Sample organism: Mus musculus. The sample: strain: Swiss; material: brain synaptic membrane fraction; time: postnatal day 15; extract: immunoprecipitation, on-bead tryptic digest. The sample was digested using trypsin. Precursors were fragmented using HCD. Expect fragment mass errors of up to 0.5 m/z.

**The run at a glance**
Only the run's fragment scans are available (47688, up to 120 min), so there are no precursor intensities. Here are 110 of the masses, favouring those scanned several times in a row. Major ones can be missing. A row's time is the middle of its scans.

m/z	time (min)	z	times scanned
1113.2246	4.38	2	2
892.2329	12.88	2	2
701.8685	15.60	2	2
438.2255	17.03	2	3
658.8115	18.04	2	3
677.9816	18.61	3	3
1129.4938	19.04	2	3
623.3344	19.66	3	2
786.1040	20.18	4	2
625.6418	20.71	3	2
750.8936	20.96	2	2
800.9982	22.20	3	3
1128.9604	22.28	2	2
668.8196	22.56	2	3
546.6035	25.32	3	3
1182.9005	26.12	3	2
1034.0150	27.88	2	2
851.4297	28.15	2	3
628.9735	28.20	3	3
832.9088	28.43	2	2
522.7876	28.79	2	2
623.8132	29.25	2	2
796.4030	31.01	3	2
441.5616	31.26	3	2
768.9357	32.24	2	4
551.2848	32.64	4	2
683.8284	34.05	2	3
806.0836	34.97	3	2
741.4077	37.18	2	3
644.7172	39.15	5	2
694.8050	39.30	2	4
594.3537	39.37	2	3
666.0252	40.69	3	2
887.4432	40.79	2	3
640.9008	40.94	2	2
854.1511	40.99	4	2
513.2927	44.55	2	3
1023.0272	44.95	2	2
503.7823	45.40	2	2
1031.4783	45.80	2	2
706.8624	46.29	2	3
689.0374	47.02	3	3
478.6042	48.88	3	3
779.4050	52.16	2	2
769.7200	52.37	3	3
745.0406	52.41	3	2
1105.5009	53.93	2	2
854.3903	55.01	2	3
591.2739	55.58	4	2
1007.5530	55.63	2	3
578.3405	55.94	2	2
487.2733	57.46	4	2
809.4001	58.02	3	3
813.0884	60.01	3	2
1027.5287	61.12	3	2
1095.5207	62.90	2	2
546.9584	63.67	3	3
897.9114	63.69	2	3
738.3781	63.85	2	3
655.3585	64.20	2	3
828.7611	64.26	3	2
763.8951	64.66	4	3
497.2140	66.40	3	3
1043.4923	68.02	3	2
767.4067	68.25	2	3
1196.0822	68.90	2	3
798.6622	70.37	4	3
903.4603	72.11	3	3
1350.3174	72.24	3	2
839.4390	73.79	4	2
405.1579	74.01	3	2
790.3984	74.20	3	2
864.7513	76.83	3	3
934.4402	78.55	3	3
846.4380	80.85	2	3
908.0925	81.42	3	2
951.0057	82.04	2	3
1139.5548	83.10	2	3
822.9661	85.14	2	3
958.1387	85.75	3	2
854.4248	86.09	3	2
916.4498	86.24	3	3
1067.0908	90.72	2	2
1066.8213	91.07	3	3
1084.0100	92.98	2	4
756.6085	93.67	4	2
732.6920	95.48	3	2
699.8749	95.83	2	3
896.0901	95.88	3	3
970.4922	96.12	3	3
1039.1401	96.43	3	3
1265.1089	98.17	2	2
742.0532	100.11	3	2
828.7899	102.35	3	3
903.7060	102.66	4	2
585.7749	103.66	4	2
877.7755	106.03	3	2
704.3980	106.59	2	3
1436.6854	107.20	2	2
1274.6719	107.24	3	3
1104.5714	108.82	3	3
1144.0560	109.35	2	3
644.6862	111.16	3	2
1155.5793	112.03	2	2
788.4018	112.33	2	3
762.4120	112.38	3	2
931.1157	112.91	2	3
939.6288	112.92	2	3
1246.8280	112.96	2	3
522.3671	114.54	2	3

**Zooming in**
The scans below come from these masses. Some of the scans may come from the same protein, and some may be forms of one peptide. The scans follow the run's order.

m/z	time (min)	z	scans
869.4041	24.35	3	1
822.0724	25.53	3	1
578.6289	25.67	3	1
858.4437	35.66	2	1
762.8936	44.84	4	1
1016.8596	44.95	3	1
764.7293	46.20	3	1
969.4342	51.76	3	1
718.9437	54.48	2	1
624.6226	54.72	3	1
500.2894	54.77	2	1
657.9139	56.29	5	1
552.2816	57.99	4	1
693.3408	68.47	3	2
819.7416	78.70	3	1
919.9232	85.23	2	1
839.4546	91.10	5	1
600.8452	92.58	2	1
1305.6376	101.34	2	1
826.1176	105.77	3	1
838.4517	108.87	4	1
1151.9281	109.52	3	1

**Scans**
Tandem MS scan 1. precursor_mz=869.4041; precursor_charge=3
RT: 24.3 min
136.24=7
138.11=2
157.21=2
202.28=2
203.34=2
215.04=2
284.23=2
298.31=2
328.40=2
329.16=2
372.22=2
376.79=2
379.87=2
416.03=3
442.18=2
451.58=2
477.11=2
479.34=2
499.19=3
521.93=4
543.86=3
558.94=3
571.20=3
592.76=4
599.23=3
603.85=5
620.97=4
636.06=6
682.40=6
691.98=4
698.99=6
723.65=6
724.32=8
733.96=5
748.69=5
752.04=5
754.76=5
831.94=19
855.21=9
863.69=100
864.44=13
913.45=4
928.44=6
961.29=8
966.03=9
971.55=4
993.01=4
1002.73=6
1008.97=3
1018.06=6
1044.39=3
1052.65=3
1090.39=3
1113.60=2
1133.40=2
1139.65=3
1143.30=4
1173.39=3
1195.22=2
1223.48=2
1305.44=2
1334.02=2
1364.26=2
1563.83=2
Hits: no peptide assigned

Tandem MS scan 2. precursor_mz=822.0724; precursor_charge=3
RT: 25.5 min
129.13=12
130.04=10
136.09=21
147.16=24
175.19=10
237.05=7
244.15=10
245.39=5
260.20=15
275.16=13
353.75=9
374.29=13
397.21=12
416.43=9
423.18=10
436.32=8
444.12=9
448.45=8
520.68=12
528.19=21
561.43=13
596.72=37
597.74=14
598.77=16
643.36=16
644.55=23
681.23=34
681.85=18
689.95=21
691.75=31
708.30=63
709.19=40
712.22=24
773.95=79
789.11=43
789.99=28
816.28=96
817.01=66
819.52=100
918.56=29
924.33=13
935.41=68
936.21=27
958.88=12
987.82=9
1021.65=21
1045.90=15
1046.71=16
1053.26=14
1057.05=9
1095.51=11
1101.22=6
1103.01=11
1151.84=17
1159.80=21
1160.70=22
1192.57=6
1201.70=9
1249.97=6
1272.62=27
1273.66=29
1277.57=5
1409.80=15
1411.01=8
Hits:
1. SSSEPSRVGVNGDHHVPGNQYLK: 90%
Ions assigned:
- 819.52: y7+
- 816.28: precursor-H2O+++
- 773.95: b15++
- 789.11: y14++
- 596.72: y10++
- 918.56: y8+
- 1272.62: b13+
- 147.16: y1+
- 1021.65: b20++
- 1159.80: b22++
- 136.09: imm(Y)
- 1409.80: b14+
- 260.20: y2+
- 129.13: y1-H2O+
- 1103.01: b21++
- 423.18: y3+
- 244.15: b3-H2O+
- 175.19: b2+
- 444.12: b9++
- 1192.57: y10+

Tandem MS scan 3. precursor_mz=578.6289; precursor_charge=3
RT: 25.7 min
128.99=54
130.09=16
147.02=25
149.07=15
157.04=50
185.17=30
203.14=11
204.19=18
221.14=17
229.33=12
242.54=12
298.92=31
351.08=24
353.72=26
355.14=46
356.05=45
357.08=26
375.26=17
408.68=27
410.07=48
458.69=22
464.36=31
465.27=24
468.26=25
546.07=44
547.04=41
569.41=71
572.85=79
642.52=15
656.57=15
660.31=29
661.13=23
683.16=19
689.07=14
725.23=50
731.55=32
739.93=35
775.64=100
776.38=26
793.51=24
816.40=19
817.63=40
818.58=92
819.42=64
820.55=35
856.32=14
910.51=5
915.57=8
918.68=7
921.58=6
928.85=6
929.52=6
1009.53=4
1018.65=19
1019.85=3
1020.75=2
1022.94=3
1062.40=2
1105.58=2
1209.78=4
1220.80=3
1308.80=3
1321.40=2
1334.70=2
Against scan 2, this peptide measures about 730.33 Da lighter. Shared peaks include scan 2's y1+ and y8+. Shifted by that mass, divided by the ion's charge: that scan's b15++ to 408.68 (b8++ here), b20++ to 656.57 (b13++ here).
Hits:
1. VGVNGDHHVPGNQYLK: 99%
Ions assigned:
- 572.85: precursor-H2O+++
- 128.99: a2+ or y1-H2O+
- 157.04: b2+
- 817.63: y15++
- 739.93: y13++
- 408.68: b8++
- 147.02: y1+
- 458.69: b9++
- 683.16: y12++
- 816.40: b8+
- 656.57: b13++
- 915.57: b9+
- 918.68: y8+

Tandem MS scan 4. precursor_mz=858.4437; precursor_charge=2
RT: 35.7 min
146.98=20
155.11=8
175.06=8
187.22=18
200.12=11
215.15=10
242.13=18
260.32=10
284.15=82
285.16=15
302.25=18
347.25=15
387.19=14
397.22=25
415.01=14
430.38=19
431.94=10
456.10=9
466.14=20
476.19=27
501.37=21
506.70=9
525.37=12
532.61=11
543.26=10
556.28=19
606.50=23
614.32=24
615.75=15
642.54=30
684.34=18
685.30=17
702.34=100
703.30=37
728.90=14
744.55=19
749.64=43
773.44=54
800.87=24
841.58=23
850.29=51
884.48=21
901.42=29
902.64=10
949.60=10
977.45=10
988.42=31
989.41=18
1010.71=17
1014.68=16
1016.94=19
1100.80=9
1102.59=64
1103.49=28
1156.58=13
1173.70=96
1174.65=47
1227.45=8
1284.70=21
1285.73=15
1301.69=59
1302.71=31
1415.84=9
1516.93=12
Hits:
1. ISTLQANSQAPEESIK: 99%
Ions assigned:
- 702.34: y6+
- 1173.70: y11+
- 284.15: b3-H2O+
- 1102.59: y10+
- 1301.69: y12+
- 773.44: y7+
- 850.29: precursor-NH3++
- 1174.65: y11+ isotope
- 703.30: y6+ isotope
- 1302.71: y12+ isotope
- 988.42: y9+
- 901.42: y8+
- 1103.49: y10+ isotope
- 476.19: y4+
- 397.22: b4-H2O+
- 614.32: b6+
- 884.48: y8-NH3+
- 146.98: y1+
- 242.13: y2-H2O+
- 302.25: b3+
- 684.34: y6-H2O+
- 989.41: y9+ isotope
- 1014.68: b10+
- 347.25: y3+
- 415.01: b4+
- 387.19: a4+
- 1156.58: y11-NH3+
- 525.37: b5-H2O+
- 543.26: b5+
- 260.32: y2+

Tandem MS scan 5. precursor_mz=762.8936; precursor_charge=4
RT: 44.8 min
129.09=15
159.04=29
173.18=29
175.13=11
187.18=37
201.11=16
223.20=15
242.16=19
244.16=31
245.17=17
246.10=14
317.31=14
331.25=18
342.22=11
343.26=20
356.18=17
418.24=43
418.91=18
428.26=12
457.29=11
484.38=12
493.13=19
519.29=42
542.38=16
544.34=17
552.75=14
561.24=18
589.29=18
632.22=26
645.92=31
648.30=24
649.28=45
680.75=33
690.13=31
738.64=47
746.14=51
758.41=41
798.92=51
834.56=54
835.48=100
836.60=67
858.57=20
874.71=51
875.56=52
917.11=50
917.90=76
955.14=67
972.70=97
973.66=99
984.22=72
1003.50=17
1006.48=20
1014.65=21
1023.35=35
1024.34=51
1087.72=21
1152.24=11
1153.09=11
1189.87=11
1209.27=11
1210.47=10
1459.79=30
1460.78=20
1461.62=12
Hits:
1. VSIQSRPGSSQLVHIPEETQENISTSPK: 99%
Ions assigned:
- 984.22: y27+++
- 955.14: y26+++
- 875.56: y8+
- 874.71: y24+++
- 746.14: y7+
- 917.11: y25+++
- 649.28: b18+++
- 519.29: y5+
- 758.41: precursor-H2O++++
- 187.18: b2+
- 1023.35: b19++
- 244.16: y2+
- 1459.79: y13+
- 159.04: a2+
- 632.22: y6+
- 1087.72: b20++
- 1014.65: b19-H2O++
- 1460.78: y13+ isotope
- 493.13: b14+++
- 331.25: y3+
- 1003.50: y9+
- 129.09: y1-H2O+
- 552.75: y10++
- 428.26: b4+
- 1152.24: b21++
- 1209.27: b22++
- 1189.87: y22++

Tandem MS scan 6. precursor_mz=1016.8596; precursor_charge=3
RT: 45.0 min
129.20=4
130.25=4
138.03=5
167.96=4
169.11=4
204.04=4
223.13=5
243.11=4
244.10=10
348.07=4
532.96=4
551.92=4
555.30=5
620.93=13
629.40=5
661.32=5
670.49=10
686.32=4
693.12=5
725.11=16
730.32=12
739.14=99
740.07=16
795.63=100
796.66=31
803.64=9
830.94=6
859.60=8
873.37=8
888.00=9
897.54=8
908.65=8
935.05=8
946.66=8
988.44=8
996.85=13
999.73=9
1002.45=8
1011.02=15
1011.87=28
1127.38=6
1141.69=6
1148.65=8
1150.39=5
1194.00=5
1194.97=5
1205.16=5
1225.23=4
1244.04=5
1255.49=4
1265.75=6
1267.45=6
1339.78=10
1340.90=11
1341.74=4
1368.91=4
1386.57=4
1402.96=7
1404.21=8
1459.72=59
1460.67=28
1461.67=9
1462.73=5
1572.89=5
Hits:
1. VSIQSRPGSSQLVHIPEETQENISTSPK: 90%
Ions assigned:
- 795.63: b15++
- 739.14: b14++
- 1459.72: y13+
- 1460.67: y13+ isotope
- 1011.02: precursor-H2O+++
- 620.93: b12++
- 244.10: y2+
- 1339.78: b13+
- 670.49: b13++
- 999.73: b10+
- 873.37: b24+++
- 908.65: b17++
- 1265.75: b23++
- 129.20: y1-H2O+

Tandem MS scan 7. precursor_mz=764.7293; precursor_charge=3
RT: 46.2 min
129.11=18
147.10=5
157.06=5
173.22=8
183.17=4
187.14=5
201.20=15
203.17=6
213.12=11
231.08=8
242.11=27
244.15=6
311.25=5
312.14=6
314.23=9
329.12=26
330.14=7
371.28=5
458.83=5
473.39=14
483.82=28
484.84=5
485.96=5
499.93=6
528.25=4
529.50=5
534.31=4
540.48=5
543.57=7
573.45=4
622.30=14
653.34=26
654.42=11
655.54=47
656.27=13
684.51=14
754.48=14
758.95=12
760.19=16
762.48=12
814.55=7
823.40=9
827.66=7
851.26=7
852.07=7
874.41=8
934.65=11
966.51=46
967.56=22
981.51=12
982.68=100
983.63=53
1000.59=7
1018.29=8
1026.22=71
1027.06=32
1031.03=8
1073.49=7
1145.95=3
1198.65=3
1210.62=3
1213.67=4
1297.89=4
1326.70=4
Hits:
1. GAISPDVESQDKVPDTPPAQLK: 90%
Ions assigned:
- 982.68: y18++
- 1026.22: y19++
- 966.51: y9+
- 483.82: y9++
- 242.11: b3+
- 653.34: y6+
- 329.12: b4+
- 967.56: y9+ isotope
- 129.11: b2+ or y1-H2O+
- 684.51: y19+++
- 754.48: y7+
- 622.30: b7-H2O+
- 762.48: y14++
- 758.95: precursor-H2O+++
- 654.42: y6+ isotope
- 147.10: y1+
- 371.28: y3-NH3+
- 1326.70: b13+
- 1210.62: b12-NH3+

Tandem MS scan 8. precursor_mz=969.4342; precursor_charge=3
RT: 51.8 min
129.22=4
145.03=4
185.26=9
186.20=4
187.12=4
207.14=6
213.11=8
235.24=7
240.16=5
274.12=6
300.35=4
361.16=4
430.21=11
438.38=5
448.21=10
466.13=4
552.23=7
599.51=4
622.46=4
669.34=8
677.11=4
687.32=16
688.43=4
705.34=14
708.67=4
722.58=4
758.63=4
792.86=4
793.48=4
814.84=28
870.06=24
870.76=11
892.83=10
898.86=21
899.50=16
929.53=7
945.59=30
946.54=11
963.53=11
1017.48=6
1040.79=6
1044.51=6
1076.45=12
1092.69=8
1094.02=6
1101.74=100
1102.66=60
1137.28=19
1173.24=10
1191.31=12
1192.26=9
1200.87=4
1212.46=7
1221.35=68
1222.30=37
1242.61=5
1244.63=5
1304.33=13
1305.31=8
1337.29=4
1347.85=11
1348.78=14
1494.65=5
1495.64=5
Hits:
1. FSGSSPAAPSQPQGLSYAEDAAEHENMK: 90%
Ions assigned:
- 1101.74: y20++
- 1221.35: y23++
- 945.59: y17++
- 1137.28: y21++
- 687.32: b8-H2O+
- 705.34: b8+
- 963.53: precursor-H2O+++
- 448.21: b5-H2O+
- 1092.69: y20-H2O++
- 235.24: b2+
- 929.53: y8+
- 1017.48: b11+
- 207.14: a2+
- 274.12: b3-H2O+
- 1044.51: y9+
- 1495.64: y13+ isotope
- 1494.65: y13+
- 1242.61: b13+
- 1244.63: y11+
- 758.63: y21+++
- 466.13: b5+
- 688.43: b8-H2O+ isotope
- 361.16: b4-H2O+
- 129.22: y1-H2O+

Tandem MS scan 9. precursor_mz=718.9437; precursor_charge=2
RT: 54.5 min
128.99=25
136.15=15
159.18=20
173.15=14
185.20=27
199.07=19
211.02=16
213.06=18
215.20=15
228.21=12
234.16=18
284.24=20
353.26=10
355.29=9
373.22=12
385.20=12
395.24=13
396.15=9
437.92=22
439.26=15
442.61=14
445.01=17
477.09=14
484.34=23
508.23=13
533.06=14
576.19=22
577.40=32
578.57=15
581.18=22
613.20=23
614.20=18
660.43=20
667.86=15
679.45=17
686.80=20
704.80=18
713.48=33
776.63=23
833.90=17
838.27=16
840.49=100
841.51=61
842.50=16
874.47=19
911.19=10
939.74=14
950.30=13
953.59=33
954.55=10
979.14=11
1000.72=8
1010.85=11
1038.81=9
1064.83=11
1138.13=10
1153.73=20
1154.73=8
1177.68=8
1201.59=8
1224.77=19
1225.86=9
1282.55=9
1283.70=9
Hits:
1. VLASLLPEKLPTR: 95%
Ions assigned:
- 840.49: y7+
- 841.51: y7+ isotope
- 953.59: y8+
- 577.40: y10++
- 185.20: a2+
- 484.34: b5+
- 284.24: b3+
- 1153.73: y10+
- 1224.77: y11+
- 213.06: b2+
- 373.22: y3+
- 1064.83: b10+
- 353.26: b4-H2O+
- 954.55: y8+ isotope
- 1225.86: y11+ isotope
- 1154.73: y10+ isotope

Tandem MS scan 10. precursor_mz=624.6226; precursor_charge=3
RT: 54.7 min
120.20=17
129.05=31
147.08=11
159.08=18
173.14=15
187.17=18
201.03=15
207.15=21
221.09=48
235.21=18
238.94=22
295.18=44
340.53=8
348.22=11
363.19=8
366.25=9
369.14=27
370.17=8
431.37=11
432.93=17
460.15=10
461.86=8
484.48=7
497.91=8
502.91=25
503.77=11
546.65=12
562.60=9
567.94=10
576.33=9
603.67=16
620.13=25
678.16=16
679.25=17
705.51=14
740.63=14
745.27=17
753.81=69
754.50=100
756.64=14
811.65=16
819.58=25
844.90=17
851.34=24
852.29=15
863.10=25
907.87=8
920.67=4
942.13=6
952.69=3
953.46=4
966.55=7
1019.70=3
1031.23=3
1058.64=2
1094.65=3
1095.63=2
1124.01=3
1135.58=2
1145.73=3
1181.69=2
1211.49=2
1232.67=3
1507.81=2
Hits:
1. FSMPDLSKDSGMNVSEK: 99%
Ions assigned:
- 753.81: y14++
- 129.05: y1-H2O+
- 819.58: y15++
- 863.10: y16++
- 851.34: y8+
- 207.15: a2+
- 235.21: b2+
- 120.20: imm(F)
- 852.29: y8+ isotope
- 705.51: y13++
- 546.65: y15+++ or b10-NH3++
- 147.08: y1+
- 348.22: b3-H2O+
- 576.33: y5+
- 366.25: b3+
- 363.19: y3+
- 966.55: y9+
- 1094.65: y10+
- 1181.69: y11+
- 1095.63: y10+ isotope

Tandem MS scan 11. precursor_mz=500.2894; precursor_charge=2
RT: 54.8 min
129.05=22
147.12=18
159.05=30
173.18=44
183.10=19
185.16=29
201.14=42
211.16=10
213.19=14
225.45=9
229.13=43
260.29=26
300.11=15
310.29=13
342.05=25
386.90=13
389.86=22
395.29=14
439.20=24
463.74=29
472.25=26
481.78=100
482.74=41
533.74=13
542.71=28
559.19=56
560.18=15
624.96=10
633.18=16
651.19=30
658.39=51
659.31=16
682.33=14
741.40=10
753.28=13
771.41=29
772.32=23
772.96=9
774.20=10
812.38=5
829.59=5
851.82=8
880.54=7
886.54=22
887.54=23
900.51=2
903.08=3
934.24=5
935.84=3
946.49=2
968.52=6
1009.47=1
Hits:
1. LDLVSPDLK: 99%
Ions assigned:
- 559.19: y5+
- 658.39: y6+
- 229.13: b2+
- 201.14: a2+
- 771.41: y7+
- 260.29: y2+
- 472.25: y4+
- 342.05: b3+
- 129.05: y1-H2O+
- 886.54: y8+
- 147.12: y1+
- 659.31: y6+ isotope
- 560.18: y5+ isotope
- 211.16: b2-H2O+

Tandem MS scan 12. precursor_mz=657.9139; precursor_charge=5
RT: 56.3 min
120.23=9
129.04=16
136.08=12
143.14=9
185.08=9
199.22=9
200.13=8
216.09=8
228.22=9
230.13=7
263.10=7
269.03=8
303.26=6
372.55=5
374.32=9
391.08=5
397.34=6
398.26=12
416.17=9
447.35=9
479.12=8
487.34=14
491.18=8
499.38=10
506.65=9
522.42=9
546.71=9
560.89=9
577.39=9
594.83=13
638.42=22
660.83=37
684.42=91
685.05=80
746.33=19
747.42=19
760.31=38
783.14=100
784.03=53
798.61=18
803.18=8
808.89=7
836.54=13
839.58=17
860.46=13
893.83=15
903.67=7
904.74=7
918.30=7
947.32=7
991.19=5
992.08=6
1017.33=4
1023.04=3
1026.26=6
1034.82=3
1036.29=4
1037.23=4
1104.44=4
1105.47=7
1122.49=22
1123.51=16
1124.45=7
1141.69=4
Hits:
1. MHQSFDFDGGIASSKLPGQEGVHIQPMSER: 99%
Ions assigned:
- 783.14: y14++
- 684.42: y19+++
- 760.31: y22+++
- 660.83: y18+++
- 1122.49: b10+
- 747.42: y6+
- 746.33: b6+
- 798.61: y23+++
- 839.58: y15++
- 1123.51: b10+ isotope
- 860.46: y7+
- 499.38: y8++
- 577.39: y10++
- 447.35: b7++
- 199.22: b3++
- 522.42: y4+
- 120.23: imm(F)
- 269.03: b2+
- 903.67: y16++
- 947.32: y17++
- 1105.47: b10-NH3+
- 1026.26: y19++
- 397.34: b3+
- 1104.44: b10-H2O+

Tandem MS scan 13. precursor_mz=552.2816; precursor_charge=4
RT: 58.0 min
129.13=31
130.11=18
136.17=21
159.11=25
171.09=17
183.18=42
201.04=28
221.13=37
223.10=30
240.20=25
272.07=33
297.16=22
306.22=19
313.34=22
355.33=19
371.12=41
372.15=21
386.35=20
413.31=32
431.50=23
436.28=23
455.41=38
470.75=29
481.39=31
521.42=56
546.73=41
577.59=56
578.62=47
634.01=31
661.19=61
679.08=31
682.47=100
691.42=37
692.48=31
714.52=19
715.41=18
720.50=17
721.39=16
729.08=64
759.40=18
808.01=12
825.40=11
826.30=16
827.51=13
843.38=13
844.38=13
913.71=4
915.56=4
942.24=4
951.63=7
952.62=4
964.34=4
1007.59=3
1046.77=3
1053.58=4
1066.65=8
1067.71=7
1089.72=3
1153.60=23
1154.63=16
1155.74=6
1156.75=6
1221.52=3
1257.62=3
Hits:
1. QFHETAEPISDFLSVTEKK: 99%
Ions assigned:
- 682.47: y12++
- 577.59: y10++
- 455.41: y12+++
- 691.42: y6+
- 272.07: b4++
- 413.31: b3+
- 129.13: y1-H2O+
- 634.01: y11++
- 470.75: b8++
- 1153.60: y10+
- 386.35: y3-H2O+
- 714.52: b6+
- 826.30: b7-NH3+
- 1154.63: y10+ isotope
- 843.38: b7+
- 825.40: b7-H2O+
- 1066.65: y9+
- 951.63: y8+
- 952.62: y8+ isotope
- 1053.58: b9+

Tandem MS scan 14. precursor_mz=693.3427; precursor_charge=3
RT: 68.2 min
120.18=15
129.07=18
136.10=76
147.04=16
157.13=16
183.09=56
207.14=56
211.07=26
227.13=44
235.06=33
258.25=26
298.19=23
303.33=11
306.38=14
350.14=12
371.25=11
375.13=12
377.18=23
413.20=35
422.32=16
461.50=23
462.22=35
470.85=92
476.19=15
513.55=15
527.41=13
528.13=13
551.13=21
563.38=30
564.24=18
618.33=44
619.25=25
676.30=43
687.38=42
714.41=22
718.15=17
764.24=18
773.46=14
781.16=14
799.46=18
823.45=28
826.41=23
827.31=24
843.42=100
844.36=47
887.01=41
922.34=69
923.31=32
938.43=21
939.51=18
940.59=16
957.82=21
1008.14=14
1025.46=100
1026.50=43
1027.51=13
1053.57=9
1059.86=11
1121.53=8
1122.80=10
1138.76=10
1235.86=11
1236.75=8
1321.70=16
Relative to scan 13, the neutral mass is about 128.09 Da lighter. Recurring here: that scan's b3+, b6+, b7+, b8++ and b9+. Shifted by that mass, divided by the ion's charge: scan 13's y6+ to 563.38 (y5+ here), y8+ to 823.45 (y7+ here), y9+ to 938.43 (y8+ here), y10+ to 1025.46 (y9+ here), y10++ to 513.55 (y9++ here).
Hits:
1. QFHETAEPISDFLSVTEK: 99%
Ions assigned:
- 1025.46: y9+
- 843.42: b7+
- 470.85: b8++
- 922.34: b8-H2O+
- 207.14: b3++
- 844.36: b7+ isotope
- 618.33: y11++
- 676.30: y6+
- 1026.50: y9+ isotope
- 687.38: precursor-H2O+++
- 413.20: b3+
- 923.31: b8-H2O+ isotope
- 563.38: y5+
- 823.45: y7+
- 258.25: b2-H2O+ or y2-H2O+
- 826.41: b7-NH3+
- 377.18: y3+
- 714.41: b6+
- 938.43: y8+
- 129.07: y1-H2O+
- 147.04: y1+
- 422.32: b7++
- 476.19: y4+
- 513.55: y9++
- 120.18: imm(F)
- 527.41: b9++
- 1138.76: y10+
- 1053.57: b9+
- 1121.53: y10-NH3+

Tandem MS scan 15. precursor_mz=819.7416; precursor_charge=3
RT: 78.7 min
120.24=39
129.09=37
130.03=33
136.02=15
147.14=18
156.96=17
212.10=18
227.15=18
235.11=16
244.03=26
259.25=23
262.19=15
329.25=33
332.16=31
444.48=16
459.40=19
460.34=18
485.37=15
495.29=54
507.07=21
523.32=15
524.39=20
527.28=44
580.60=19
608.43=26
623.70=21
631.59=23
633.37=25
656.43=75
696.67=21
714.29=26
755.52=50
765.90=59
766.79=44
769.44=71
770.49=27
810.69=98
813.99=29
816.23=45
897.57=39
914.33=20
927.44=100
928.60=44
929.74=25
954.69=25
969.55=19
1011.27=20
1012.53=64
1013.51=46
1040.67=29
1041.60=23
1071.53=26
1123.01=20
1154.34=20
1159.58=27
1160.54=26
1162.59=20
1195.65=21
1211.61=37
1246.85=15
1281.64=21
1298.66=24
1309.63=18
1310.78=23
Hits:
1. REIQEIQDFSGNLGDFIYGQK: 99%
Ions assigned:
- 927.44: y8+
- 656.43: b5+
- 769.44: b6+
- 1012.53: b8+
- 765.90: b13++
- 495.29: y4+
- 755.52: y6+
- 1013.51: b8+ isotope
- 928.60: y8+ isotope
- 527.28: b4+
- 897.57: b7+
- 120.24: imm(F)
- 129.09: a1+ or y1-H2O+
- 1211.61: y11+
- 332.16: y3+
- 1040.67: y9+
- 813.99: precursor-H2O+++
- 1159.58: b9+
- 770.49: b6+ isotope
- 608.43: y5+
- 1298.66: y12+
- 1041.60: y9+ isotope
- 1281.64: y12-NH3+
- 623.70: b10++
- 507.07: b8++
- 580.60: b9++
- 147.14: y1+
- 136.02: imm(Y)

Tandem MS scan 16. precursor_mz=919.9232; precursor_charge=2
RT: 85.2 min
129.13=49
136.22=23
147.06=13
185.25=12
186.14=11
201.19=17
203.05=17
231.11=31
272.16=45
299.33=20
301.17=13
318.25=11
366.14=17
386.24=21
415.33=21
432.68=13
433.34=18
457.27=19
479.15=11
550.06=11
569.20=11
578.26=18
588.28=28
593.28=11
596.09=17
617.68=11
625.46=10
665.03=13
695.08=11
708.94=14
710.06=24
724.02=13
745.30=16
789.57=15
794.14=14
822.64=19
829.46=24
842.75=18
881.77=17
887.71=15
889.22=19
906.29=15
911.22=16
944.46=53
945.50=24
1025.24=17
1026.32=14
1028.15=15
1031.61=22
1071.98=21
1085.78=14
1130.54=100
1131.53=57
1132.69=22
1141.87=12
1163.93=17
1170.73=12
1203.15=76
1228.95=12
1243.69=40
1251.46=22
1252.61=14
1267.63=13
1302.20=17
Hits:
1. TESDYIWDQLMANPR: 99%
Ions assigned:
- 1130.54: y9+
- 1131.53: y9+ isotope
- 944.46: y8+
- 272.16: y2+
- 1243.69: y10+
- 231.11: b2+
- 588.28: y5+
- 945.50: y8+ isotope
- 829.46: y7+
- 136.22: imm(Y)
- 1251.46: b10+
- 386.24: y3+
- 457.27: y4+
- 578.26: b5-H2O+
- 596.09: b5+
- 203.05: a2+
- 911.22: precursor-H2O++
- 1252.61: b10+ isotope
- 318.25: b3+

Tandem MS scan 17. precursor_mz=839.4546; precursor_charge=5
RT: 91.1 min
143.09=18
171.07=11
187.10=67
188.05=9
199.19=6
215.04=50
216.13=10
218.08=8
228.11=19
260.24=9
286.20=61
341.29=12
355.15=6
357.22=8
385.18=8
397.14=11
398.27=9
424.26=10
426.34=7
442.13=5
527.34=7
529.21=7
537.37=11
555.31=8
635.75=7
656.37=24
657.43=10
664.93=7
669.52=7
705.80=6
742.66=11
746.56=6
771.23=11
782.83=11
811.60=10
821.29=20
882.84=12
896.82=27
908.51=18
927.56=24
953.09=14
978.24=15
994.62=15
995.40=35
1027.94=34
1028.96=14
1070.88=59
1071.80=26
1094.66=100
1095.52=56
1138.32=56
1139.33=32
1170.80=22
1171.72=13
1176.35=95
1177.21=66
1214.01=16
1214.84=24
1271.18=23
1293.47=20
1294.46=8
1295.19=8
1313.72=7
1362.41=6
Hits:
1. TLAVGLINMAEVMQHPNEGALVLGLHSNVKDVSVPVAEIK: 99%
Ions assigned:
- 1094.66: y21++
- 1176.35: y33+++
- 187.10: a2+
- 286.20: b3+
- 1070.88: y30+++
- 1138.32: y32+++
- 215.04: b2+
- 1027.94: y29+++
- 896.82: y17++
- 656.37: y6+
- 1293.47: y25++
- 908.51: y26+++
- 1214.01: y34+++
- 994.62: y28+++ or b19-H2O++
- 953.09: y18++
- 537.37: b6-H2O+
- 811.60: y15++
- 424.26: b5-H2O+
- 657.43: y6+ isotope
- 260.24: y2+
- 385.18: b4+
- 555.31: b6+
- 357.22: a4+
- 527.34: a6+

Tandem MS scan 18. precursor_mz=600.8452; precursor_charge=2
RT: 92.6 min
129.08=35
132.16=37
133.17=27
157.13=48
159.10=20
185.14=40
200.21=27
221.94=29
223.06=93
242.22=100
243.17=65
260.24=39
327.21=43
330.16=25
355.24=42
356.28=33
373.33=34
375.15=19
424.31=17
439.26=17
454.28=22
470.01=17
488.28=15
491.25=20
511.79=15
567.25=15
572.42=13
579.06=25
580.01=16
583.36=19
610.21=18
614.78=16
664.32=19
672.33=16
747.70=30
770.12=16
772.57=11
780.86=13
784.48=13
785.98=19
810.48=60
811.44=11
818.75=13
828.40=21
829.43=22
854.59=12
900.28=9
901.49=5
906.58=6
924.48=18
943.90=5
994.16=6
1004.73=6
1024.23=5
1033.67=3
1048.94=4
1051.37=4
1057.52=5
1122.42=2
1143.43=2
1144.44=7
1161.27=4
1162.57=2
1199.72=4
Hits:
1. ALGLVGTSELQL: 99%
Ions assigned:
- 242.22: b3+
- 810.48: b9-H2O+
- 157.13: a2+
- 355.24: b4+
- 185.14: b2+
- 260.24: y2+
- 132.16: y1+
- 373.33: y3+
- 454.28: b5+
- 829.43: y8-NH3+
- 828.40: b9+
- 672.33: y6-H2O+
- 572.42: y5-NH3+
- 811.44: b9-H2O+ isotope

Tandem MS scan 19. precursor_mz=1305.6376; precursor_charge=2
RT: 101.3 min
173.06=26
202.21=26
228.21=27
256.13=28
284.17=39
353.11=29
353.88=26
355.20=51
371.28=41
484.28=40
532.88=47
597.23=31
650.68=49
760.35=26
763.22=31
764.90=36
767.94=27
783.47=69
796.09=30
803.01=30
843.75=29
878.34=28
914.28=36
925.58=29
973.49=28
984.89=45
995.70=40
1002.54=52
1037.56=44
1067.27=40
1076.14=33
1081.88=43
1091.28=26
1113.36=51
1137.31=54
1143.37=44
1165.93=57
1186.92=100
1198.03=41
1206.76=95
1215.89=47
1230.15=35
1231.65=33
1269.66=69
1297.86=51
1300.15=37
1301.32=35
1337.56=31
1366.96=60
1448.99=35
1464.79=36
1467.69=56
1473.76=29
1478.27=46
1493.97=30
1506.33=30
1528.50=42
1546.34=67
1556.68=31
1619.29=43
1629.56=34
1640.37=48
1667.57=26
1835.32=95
Hits: none found

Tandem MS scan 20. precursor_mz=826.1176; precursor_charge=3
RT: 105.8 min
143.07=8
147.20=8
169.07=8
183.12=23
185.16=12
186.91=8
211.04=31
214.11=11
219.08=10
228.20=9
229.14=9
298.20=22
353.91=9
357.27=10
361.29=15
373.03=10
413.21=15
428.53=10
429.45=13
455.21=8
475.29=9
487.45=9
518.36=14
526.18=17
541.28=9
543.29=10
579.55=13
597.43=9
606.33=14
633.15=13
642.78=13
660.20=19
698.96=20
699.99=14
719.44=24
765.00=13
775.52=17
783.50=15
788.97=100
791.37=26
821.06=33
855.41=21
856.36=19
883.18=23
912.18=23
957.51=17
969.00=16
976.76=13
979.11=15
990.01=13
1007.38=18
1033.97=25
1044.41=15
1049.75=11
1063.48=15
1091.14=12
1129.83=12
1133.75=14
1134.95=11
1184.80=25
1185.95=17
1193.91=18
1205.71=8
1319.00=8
Hits:
1. LPSLDQLQGQLVGGLTHLMAQTR: 99%
Ions assigned:
- 211.04: b2+
- 791.37: y15++
- 1184.80: y11+
- 1033.97: y19++
- 719.44: y6+
- 183.12: a2+
- 912.18: y17++
- 298.20: b3+
- 855.41: y16++
- 698.96: y13++
- 526.18: b5+
- 1185.95: y11+ isotope
- 957.51: y8+
- 1063.48: b10-NH3+
- 1133.75: y21++
- 606.33: y5+
- 642.78: y12++
- 475.29: y4+
- 597.43: b11++

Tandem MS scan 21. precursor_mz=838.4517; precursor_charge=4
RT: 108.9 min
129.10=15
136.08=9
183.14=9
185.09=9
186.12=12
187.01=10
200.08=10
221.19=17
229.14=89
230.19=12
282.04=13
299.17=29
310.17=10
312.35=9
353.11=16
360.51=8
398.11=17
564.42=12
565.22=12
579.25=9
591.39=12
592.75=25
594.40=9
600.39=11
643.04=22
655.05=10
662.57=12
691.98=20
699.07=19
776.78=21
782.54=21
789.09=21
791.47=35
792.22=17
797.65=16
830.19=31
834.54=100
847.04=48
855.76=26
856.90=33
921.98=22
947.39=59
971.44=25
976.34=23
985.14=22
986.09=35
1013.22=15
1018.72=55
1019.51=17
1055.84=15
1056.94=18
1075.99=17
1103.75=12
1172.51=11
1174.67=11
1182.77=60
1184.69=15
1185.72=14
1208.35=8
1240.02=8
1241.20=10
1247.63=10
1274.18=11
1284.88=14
Against scan 20, the neutral mass is about 874.45 Da heavier. The peaks in common include scan 20's y11+, y13++, y15++ and y16++. Moved by the same mass: scan 20's b3+ to 1172.51 (b11+ here).
Hits:
1. QGLVDYAKLPSLDQLQGQLVGGLTHLMAQTR: 90%
Ions assigned:
- 791.47: y15++
- 299.17: b3+
- 855.76: y16++
- 971.44: b9-NH3+
- 976.34: y18++
- 699.07: y13++
- 398.11: b4+
- 1184.69: y11+
- 186.12: b2+
- 1103.75: b21-H2O++
- 564.42: y10++
- 1172.51: b11+
- 136.08: imm(Y)
- 360.51: y6++

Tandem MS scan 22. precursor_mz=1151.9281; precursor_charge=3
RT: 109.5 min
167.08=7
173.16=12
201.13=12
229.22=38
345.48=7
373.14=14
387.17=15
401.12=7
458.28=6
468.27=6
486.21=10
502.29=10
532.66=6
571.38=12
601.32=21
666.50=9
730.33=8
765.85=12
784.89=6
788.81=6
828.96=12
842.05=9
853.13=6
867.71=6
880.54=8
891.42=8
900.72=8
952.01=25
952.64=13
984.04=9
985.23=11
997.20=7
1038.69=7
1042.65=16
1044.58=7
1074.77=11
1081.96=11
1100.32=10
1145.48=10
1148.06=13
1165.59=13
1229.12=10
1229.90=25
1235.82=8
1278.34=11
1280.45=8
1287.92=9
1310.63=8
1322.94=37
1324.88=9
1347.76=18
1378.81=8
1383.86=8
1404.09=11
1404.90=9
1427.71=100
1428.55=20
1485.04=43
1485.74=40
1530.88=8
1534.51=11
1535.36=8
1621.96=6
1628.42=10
Hits:
1. LSADVDPLSVQMDLLSLSSQTPSLNRDPIWR: 90%
Ions assigned:
- 1427.71: y25++
- 1485.04: y26++
- 952.01: y25+++
- 601.32: b6+
- 387.17: b4+
- 1165.59: y20++
- 828.96: y14++
- 201.13: b2+
- 173.16: a2+
- 571.38: y4+
- 1534.51: y27++
- 1229.12: y21++
- 486.21: b5+
- 1378.81: y24++
- 880.54: b9-H2O+
- 853.13: y22+++
- 468.27: b5-H2O+
- 458.28: a5+

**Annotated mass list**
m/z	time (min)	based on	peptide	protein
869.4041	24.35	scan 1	unassigned	-
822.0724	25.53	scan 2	SSSEPSRVGVNGDHHVPGNQYLK	Plppr4
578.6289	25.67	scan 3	VGVNGDHHVPGNQYLK	Plppr4
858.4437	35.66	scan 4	ISTLQANSQAPEESIK	Fhod3
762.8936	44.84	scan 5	VSIQSRPGSSQLVHIPEETQENISTSPK	Plppr4
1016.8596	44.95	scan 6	VSIQSRPGSSQLVHIPEETQENISTSPK	Plppr4
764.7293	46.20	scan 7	GAISPDVESQDKVPDTPPAQLK	Fhod3
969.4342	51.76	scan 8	FSGSSPAAPSQPQGLSYAEDAAEHENMK	Fhod3
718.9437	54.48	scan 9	VLASLLPEKLPTR	Macf1
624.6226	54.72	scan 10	FSMPDLSKDSGMNVSEK	Prickle2
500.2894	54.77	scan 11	LDLVSPDLK	Macf1
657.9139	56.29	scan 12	MHQSFDFDGGIASSKLPGQEGVHIQPMSER	Prickle2
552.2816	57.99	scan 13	QFHETAEPISDFLSVTEKK	a variant or close relative of Macf1
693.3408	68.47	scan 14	QFHETAEPISDFLSVTEK	a variant or close relative of Macf1
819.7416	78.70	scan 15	REIQEIQDFSGNLGDFIYGQK	Macf1
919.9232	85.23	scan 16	TESDYIWDQLMANPR	Fhod3
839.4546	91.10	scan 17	TLAVGLINMAEVMQHPNEGALVLGLHSNVKDVSVPVAEIK	Pacs1
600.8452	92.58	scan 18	ALGLVGTSELQL	Fhod3
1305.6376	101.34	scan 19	unassigned	-
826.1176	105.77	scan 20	LPSLDQLQGQLVGGLTHLMAQTR	Mrpl10
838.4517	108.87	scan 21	QGLVDYAKLPSLDQLQGQLVGGLTHLMAQTR	Mrpl10
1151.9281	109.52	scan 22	LSADVDPLSVQMDLLSLSSQTPSLNRDPIWR	Prickle2

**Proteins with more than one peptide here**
- Scans 2, 3, 5 and 6: 3 peptides of Phospholipid phosphatase-related protein type 4 (Plppr4, Q7TME0). These scans cover residues 483-505 and 524-551 of its 766 residues.
- Scans 4, 7, 8, 16 and 18: 5 peptides of FH1/FH2 domain-containing protein 3 (Fhod3, Q76LL6). These scans cover residues 875-890, 918-954, 1443-1470 and 1567-1578 of its 1578 residues.
- Scans 9, 11, 13, 14 and 15: 5 peptides of Microtubule-actin cross-linking factor 1, isoforms 1/2/3/4 (Macf1, Q9QXZ0) or of its close relatives.
- Scans 10, 12 and 22: 3 peptides of Prickle-like protein 2 (Prickle2, Q80Y24). These scans cover residues 365-395, 571-587 and 640-669 of its 845 residues.
- Scans 20 and 21: 2 peptides of Large ribosomal subunit protein uL10m (Mrpl10, Q3TBW2). These scans cover residues 189-219 of its 262 residues.